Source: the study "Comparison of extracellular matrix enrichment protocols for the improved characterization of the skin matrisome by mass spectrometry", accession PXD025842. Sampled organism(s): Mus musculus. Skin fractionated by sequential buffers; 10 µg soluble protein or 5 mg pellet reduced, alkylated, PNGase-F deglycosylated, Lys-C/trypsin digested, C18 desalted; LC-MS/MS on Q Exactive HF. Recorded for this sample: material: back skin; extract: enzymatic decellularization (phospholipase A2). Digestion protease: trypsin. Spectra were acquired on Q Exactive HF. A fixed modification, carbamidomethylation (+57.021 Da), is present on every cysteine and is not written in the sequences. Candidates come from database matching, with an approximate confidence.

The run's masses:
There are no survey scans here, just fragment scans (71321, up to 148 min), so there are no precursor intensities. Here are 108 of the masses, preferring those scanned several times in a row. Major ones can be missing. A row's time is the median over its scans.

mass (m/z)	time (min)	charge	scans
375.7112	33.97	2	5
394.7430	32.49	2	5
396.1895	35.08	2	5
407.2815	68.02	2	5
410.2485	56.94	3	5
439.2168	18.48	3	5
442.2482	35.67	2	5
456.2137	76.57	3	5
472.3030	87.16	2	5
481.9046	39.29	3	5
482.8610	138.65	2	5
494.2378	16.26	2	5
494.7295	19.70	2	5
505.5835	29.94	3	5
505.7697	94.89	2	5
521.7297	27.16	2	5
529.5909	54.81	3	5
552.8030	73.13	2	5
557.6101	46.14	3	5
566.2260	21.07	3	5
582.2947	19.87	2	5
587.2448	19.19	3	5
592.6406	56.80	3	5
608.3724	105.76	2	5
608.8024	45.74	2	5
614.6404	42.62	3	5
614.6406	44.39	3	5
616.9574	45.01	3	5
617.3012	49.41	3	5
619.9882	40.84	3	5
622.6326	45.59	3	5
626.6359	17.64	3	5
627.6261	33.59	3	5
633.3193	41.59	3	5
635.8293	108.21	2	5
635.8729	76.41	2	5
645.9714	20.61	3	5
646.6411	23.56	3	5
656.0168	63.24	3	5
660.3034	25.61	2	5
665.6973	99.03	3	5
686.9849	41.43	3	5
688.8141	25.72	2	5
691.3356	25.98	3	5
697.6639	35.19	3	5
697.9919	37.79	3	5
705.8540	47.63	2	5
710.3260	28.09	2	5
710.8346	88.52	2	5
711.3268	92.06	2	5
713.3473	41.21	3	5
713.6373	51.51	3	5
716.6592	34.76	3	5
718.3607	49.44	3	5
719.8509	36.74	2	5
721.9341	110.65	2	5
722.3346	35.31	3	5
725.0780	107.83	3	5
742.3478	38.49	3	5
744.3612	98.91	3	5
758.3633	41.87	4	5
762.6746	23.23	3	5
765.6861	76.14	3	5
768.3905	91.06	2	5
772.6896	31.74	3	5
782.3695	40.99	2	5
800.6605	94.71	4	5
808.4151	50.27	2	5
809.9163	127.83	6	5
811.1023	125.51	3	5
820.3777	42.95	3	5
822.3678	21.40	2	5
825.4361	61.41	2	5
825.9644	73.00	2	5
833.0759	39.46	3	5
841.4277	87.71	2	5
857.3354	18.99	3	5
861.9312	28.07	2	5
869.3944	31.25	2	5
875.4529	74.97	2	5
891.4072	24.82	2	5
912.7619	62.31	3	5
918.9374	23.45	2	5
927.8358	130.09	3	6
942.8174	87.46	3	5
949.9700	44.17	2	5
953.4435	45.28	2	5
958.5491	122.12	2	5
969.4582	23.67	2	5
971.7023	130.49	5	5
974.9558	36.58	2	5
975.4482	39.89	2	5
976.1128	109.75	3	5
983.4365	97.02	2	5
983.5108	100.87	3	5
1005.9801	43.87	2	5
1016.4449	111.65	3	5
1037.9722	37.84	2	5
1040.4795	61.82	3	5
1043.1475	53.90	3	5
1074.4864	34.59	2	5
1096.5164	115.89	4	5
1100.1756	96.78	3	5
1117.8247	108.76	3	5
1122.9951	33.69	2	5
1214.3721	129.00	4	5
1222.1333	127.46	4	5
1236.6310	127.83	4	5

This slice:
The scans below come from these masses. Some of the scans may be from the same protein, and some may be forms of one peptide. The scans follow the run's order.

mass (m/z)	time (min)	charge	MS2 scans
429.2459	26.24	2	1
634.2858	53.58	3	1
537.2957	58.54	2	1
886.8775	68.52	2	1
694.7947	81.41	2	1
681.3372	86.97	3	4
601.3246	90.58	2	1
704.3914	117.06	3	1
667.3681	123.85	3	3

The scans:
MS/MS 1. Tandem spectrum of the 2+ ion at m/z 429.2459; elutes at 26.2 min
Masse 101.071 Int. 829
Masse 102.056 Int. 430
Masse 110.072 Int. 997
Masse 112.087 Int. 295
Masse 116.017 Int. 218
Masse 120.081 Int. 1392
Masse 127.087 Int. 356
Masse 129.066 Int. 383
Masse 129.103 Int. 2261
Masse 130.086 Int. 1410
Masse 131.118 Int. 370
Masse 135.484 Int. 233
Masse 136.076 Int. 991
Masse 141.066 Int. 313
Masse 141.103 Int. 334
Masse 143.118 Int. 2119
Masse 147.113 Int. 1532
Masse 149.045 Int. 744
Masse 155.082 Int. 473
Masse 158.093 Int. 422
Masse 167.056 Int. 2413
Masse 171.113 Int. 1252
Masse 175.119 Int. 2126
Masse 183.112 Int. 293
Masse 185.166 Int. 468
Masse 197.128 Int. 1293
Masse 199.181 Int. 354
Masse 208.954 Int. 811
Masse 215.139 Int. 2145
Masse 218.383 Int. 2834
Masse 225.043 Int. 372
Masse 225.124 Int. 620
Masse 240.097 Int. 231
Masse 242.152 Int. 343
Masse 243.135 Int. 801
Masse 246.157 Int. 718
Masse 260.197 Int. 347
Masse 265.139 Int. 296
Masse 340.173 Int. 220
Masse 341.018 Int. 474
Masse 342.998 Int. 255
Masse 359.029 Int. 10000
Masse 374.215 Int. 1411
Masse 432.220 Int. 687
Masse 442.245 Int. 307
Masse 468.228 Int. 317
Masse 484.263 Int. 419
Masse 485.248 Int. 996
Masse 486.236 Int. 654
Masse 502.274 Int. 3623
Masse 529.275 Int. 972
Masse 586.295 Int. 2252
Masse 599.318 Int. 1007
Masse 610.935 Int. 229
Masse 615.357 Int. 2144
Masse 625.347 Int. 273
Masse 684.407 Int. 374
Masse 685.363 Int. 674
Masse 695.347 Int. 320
Ion assignments: 175.119 is y1+ +R, 246.157 is y2+ +A, 374.215 is y3+ +Q, 502.274 is y4+ +Q, 615.357 is y5+ +I, 243.135 is b2+ +EL, 158.093 is y1-NH3+, 484.263 is y4-H2O+, 485.248 is y4-NH3+, 225.124 is b2-H2O+, 102.056 is a1+, 215.139 is a2+, 101.071 is Imm-Q, 112.087 is Imm-R-NH3
Putative IDs: {"ELIQQAR": 0.99}
Source protein: Laminin subunit alpha-3 (Lama3, Q61789)

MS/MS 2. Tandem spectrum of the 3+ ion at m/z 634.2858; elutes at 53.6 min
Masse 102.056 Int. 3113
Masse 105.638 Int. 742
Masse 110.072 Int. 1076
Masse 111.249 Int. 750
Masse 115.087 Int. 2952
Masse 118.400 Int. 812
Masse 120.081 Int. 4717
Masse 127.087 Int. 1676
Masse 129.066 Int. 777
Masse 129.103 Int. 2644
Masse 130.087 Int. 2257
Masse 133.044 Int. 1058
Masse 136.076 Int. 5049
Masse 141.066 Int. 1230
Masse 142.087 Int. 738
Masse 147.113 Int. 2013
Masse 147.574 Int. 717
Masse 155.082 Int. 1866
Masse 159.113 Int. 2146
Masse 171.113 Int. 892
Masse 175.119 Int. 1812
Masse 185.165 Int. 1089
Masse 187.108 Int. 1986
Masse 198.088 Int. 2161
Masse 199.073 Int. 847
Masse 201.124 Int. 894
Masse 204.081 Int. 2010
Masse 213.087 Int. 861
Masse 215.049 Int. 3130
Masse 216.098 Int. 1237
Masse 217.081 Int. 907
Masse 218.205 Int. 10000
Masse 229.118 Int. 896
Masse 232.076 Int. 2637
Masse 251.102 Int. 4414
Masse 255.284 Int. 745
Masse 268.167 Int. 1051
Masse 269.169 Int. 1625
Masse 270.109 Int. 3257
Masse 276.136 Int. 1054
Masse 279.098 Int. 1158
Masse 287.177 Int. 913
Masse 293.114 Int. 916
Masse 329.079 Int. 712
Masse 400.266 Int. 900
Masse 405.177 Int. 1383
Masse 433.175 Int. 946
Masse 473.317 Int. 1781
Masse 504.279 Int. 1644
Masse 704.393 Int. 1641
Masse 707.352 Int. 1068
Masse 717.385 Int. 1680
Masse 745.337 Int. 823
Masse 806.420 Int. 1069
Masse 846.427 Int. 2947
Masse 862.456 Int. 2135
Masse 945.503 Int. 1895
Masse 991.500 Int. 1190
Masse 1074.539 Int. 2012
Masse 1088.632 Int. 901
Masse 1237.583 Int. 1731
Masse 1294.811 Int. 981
Ion assignments: 147.113 is y1+ +K, 473.317 is y4+ +GIR, 717.385 is y6+ +ED, 846.427 is y7+ +E, 945.503 is y8+ +V, 1074.539 is y9+ +E, 1237.583 is y10+ +Y, 232.076 is b2+ +AC, 129.103 is y1-H2O+, 130.087 is y1-NH3+, 204.081 is a2+, 270.109 is internal GPD, 102.056 is Imm-E, 133.044 is Imm-C(cam), 136.076 is Imm-Y
Putative IDs: {"ACGPDYYEVEEDGIRK": 0.99}
Source protein: Epidermal growth factor receptor (Egfr, Q01279)

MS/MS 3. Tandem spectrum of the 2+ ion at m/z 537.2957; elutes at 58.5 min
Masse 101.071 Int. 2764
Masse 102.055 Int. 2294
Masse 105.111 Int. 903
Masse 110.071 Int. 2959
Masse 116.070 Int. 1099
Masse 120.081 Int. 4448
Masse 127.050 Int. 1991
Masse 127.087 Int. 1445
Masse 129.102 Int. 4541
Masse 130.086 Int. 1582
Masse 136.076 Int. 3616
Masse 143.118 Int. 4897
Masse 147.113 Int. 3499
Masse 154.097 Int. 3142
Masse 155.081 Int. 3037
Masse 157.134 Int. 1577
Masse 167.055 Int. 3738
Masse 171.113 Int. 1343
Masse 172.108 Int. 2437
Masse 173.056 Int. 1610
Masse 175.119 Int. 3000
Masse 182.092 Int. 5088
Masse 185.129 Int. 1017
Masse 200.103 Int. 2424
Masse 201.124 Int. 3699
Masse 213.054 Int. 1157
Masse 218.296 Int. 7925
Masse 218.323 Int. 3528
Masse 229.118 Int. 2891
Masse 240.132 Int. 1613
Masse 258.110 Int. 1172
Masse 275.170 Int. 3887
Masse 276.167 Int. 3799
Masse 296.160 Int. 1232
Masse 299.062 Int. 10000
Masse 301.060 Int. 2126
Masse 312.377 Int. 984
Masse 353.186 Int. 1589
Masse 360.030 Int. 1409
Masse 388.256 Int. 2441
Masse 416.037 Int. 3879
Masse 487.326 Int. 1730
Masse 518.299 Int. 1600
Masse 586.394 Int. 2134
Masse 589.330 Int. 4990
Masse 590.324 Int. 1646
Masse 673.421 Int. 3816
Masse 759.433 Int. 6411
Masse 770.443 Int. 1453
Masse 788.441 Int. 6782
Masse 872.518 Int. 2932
Ion assignments: 147.113 is y1+ +K, 275.170 is y3+ +GA, 388.256 is y4+ +I, 487.326 is y5+ +V, 586.394 is y6+ +V, 673.421 is y7+ +S, 788.441 is y8+ +D, 173.056 is b2+ +GD, 129.102 is y1-H2O+, 130.086 is y1-NH3+, 201.124 is y2-NH3+, 770.443 is y8-H2O+
Putative IDs: {"GDIDSVVIGAK": 0.99}
Source protein: Laminin subunit alpha-3 (Lama3, Q61789)

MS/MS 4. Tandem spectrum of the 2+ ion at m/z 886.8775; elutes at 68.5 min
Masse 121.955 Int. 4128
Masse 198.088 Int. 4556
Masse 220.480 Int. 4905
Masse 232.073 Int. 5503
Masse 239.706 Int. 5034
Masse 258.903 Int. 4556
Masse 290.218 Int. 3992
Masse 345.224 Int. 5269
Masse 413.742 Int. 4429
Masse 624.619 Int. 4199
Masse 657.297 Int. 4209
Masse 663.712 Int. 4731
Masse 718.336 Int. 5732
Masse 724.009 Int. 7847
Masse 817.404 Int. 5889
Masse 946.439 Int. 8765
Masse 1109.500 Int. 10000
Against scan 2, this peptide measures about 128.10 Da lighter. The peaks in common include that scan's b2+. Moved by the same mass: that scan's y4+ to 345.224 (y3+ here), y7+ to 718.336 (y6+ here), y8+ to 817.404 (y7+ here), y9+ to 946.439 (y8+ here), y10+ to 1109.500 (y9+ here).
Ion assignments: 345.224 is y3+ +GIR, 718.336 is y6+ +EED, 817.404 is y7+ +V, 946.439 is y8+ +E, 1109.500 is y9+ +Y, 232.073 is b2+ +AC
Putative IDs: {"ACGPDYYEVEEDGIR": 0.90}
Source protein: Epidermal growth factor receptor (Egfr, Q01279)

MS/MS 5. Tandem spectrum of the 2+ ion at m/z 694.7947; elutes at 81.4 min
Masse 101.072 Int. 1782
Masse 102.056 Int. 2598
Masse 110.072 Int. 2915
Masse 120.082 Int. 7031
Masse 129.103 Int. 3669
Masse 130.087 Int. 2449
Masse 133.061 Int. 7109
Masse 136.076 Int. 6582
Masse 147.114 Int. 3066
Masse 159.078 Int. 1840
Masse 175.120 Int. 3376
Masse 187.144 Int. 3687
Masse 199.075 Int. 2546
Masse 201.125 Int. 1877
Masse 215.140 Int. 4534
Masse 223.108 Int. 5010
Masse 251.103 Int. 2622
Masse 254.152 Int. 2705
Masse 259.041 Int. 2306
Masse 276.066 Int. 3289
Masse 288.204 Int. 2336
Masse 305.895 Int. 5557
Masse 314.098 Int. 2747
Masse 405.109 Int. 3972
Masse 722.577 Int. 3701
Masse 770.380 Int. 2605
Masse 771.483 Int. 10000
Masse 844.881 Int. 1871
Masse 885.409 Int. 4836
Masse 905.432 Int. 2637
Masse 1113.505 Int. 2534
Ion assignments: 175.120 is y1+ +R, 770.380 is y6+, 885.409 is y7+ +D, 1113.505 is y9+ +EV, 276.066 is b2+ +DC, 405.109 is b3+ +E, 102.056 is Imm-E, 120.082 is Imm-F, 136.076 is Imm-Y
Putative IDs: {"DCEVDFGEYVR": 0.99}
Source protein: Protein S100-A3 (S100a3, P62818)

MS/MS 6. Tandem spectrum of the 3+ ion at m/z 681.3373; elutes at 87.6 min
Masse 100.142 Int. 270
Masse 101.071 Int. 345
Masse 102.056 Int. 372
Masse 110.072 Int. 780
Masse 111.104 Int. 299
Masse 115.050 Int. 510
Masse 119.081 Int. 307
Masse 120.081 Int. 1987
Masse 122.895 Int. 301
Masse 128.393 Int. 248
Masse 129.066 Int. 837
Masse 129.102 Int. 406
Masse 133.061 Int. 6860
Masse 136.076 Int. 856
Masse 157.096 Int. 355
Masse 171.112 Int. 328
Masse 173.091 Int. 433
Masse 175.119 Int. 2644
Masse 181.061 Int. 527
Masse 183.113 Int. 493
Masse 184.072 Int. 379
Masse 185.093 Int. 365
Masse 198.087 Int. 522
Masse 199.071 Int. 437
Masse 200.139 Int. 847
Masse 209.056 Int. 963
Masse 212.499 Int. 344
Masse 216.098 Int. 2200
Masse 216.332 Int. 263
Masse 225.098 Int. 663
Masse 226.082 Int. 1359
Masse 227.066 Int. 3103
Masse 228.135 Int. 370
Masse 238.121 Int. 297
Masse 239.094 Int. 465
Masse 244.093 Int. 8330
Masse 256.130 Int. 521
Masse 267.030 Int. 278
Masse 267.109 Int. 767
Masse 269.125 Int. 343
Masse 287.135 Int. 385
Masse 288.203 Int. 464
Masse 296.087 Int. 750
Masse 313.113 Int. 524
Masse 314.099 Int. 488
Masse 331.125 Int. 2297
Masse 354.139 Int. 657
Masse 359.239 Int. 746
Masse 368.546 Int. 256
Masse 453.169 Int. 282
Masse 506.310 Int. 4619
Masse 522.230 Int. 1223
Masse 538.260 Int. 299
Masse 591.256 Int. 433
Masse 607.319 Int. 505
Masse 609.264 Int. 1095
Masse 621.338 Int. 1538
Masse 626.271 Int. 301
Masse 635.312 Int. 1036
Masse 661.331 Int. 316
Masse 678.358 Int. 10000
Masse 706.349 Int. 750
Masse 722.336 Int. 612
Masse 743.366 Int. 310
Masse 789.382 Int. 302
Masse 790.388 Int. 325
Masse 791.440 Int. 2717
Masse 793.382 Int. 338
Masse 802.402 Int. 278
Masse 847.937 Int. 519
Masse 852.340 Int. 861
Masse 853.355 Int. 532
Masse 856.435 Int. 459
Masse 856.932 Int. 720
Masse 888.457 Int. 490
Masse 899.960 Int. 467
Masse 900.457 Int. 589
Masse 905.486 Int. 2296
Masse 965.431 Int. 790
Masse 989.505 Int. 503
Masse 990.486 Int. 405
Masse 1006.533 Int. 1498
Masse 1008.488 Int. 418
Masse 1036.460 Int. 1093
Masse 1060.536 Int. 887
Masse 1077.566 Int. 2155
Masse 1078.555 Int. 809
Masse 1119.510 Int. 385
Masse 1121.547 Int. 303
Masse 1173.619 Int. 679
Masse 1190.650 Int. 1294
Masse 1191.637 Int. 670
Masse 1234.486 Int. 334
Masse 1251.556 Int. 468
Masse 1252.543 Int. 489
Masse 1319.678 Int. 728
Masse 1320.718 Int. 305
Ion assignments: 175.119 is y1+ +R, 288.203 is y2+ +L, 359.239 is y3+ +A, 506.310 is y4+ +F, 621.338 is y5+ +D, 678.358 is y6+ +G, 791.440 is y7+ +L, 905.486 is y8+ +N, 1006.533 is y9+ +T, 1077.566 is y10+ +A, 1190.650 is y11+ +I, 1319.678 is y12+ +E, 856.435 is y16++, 899.960 is y17++ +S, 244.093 is b2+ +DQ, 331.125 is b3+ +S, 852.340 is b8+, 965.431 is b9+ +I, 1036.460 is b10+ +A, 1251.556 is b12+ +TN, 661.331 is y6-NH3+, 888.457 is y8-NH3+, 989.505 is y9-NH3+, 1060.536 is y10-NH3+, 1173.619 is y11-NH3+, 847.937 is y16-NH3++, 226.082 is b2-H2O+, 227.066 is b2-NH3+, 313.113 is b3-H2O+, 314.099 is b3-NH3+, 1119.510 is b11-H2O+, 216.098 is a2+, 157.096 is internal SP-CO, 171.112 is internal LG, 173.091 is internal AT, 185.093 is internal SP, 200.139 is internal NL-CO, 225.098 is internal SH, 228.135 is internal NL, 238.121 is internal SPA-H2O, 256.130 is internal SPA, 267.109 is internal HE, 269.125 is internal ATN-H2O, 287.135 is internal ATN, 354.139 is internal SHE, 522.230 is internal PASHE, 635.312 is internal PASHEI, 101.071 is Imm-Q, 102.056 is Imm-E, 110.072 is Imm-H, 120.081 is Imm-F, 856.932 is y16++ isotope, 900.457 is y17++ isotope
Putative IDs: {"DQSPASHEIATNLGDFALR": 0.50, "DQSPASHEIATNLGDFAIR": 0.50}
I/L variants: identical fragment masses.
Source protein: Alpha-1-antitrypsin 1-4 (Serpina1d, Q00897)

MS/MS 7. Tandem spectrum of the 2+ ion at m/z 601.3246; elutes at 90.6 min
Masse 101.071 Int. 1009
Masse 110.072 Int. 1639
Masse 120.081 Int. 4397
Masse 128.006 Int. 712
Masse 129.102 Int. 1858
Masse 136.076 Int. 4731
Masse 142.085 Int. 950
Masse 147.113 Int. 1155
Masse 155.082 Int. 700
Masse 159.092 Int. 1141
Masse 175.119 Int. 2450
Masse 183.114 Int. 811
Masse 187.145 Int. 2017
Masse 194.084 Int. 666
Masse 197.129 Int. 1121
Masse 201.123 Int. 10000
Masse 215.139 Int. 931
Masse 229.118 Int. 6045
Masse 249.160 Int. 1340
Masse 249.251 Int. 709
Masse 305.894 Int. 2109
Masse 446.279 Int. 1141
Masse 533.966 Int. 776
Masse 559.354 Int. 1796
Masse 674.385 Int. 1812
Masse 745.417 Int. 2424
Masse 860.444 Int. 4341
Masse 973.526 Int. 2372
Ion assignments: 175.119 is y1+ +R, 446.279 is y4+ +TVA, 559.354 is y5+ +L, 674.385 is y6+ +N[Deamidated], 745.417 is y7+ +A, 860.444 is y8+ +D, 973.526 is y9+ +L, 229.118 is b2+ +DL, 201.123 is a2+, 187.145 is internal LT-CO, 197.129 is internal LT-H2O, 215.139 is internal LT
Putative IDs: {"DLLDAN[Deamidated]LTVAR": 0.99}
Source protein: Laminin subunit alpha-3 (Lama3, Q61789)

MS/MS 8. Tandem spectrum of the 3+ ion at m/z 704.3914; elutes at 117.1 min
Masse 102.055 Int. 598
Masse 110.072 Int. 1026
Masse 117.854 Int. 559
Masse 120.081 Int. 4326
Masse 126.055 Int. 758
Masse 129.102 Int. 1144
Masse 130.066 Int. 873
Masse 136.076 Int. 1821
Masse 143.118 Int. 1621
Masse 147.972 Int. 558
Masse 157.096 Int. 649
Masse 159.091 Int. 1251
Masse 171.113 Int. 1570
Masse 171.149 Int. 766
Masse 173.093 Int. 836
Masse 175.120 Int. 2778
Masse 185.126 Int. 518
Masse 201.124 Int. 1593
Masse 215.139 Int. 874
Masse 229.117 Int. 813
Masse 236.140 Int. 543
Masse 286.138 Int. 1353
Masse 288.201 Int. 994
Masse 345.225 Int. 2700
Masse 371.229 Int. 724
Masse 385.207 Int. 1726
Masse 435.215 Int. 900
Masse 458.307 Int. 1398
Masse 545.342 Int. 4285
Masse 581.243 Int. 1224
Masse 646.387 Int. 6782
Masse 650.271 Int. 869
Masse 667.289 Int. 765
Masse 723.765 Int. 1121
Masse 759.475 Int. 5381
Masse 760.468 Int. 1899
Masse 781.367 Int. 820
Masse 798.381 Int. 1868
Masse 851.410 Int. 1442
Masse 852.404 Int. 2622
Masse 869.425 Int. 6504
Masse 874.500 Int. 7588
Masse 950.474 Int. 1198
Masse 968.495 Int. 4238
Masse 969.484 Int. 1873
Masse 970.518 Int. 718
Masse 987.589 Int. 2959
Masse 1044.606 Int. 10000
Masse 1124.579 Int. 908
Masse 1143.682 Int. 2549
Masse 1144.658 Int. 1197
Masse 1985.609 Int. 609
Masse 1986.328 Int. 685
Ion assignments: 175.120 is y1+ +R, 288.201 is y2+ +L, 345.225 is y3+ +G, 458.307 is y4+ +L, 545.342 is y5+ +S, 646.387 is y6+ +T, 759.475 is y7+ +I, 874.500 is y8+ +N[Deamidated], 987.589 is y9+ +L, 1044.606 is y10+ +G, 1143.682 is y11+ +V, 798.381 is b7+, 869.425 is b8+ +A, 435.215 is b8++, 968.495 is b9+ +V, 1124.579 is b11+ +VG, 371.229 is y7-H2O++, 581.243 is b5-NH3+, 667.289 is b6-H2O+, 781.367 is b7-NH3+, 851.410 is b8-H2O+, 852.404 is b8-NH3+, 950.474 is b9-H2O+, 129.102 is internal VG-CO, 143.118 is internal AV-CO, 157.096 is internal VG, 171.113 is internal AV, 201.124 is internal SL, 215.139 is internal IT, 229.117 is internal LN[Deamidated], 286.138 is internal GLN[Deamidated], 385.207 is internal VGLN[Deamidated], 110.072 is Imm-H, 120.081 is Imm-F
Putative IDs: {"QHGQFSLAVVGLN[Deamidated]ITSLGLR": 0.99}
Source protein: Epidermal growth factor receptor (Egfr, Q01279)

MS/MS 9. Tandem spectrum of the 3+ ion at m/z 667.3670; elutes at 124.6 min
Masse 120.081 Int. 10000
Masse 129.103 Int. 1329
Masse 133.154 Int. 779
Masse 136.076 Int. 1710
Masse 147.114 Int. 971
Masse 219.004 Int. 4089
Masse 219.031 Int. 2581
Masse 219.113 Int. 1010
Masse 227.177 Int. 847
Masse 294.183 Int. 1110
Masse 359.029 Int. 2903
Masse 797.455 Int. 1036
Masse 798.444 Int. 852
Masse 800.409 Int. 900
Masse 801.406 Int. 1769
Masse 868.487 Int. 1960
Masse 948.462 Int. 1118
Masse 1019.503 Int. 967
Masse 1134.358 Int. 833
Ion assignments: 147.114 is y1+ +K, 294.183 is y2+ +F, 797.455 is y6+, 868.487 is y7+ +A, 801.406 is b7+, 948.462 is b8+ +F, 1019.503 is b9+ +A, 129.103 is y1-H2O+, 219.113 is internal FA, 227.177 is internal IL, 120.081 is Imm-F, 136.076 is Imm-Y
Putative IDs: {"KLDQ[Deamidated]DTVFALANYILFK": 0.80}
Source protein: Alpha-1-antitrypsin 1-4 (Serpina1d, Q00897) (or a close relative), if the peptide is right

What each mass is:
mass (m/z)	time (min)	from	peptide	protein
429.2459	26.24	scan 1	ELIQQAR	Lama3
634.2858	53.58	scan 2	ACGPDYYEVEEDGIRK	Egfr
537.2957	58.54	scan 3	GDIDSVVIGAK	Lama3
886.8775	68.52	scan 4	ACGPDYYEVEEDGIR	Egfr
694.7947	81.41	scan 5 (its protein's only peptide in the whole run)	DCEVDFGEYVR	S100a3 (rests on one peptide)
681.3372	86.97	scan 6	DQSPASHEIATNLGDFALR (I or L uncertain)	Serpina1d
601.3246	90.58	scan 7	DLLDAN[Deamidated]LTVAR	Lama3
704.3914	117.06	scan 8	QHGQFSLAVVGLN[Deamidated]ITSLGLR	Egfr
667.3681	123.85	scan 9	KLDQ[Deamidated]DTVFALANYILFK (uncertain)	Serpina1d (or a close relative), if the peptide is right

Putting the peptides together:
- Scans 1, 3 and 7: 3 peptides of Laminin subunit alpha-3 (Lama3, Q61789). These scans cover residues 2256-2266, 2275-2285 and 2371-2377 of its 3330 residues.
- Scans 2, 4 and 8: 3 peptides of Epidermal growth factor receptor (Egfr, Q01279). These scans cover residues 310-325 and 432-451 of its 1210 residues.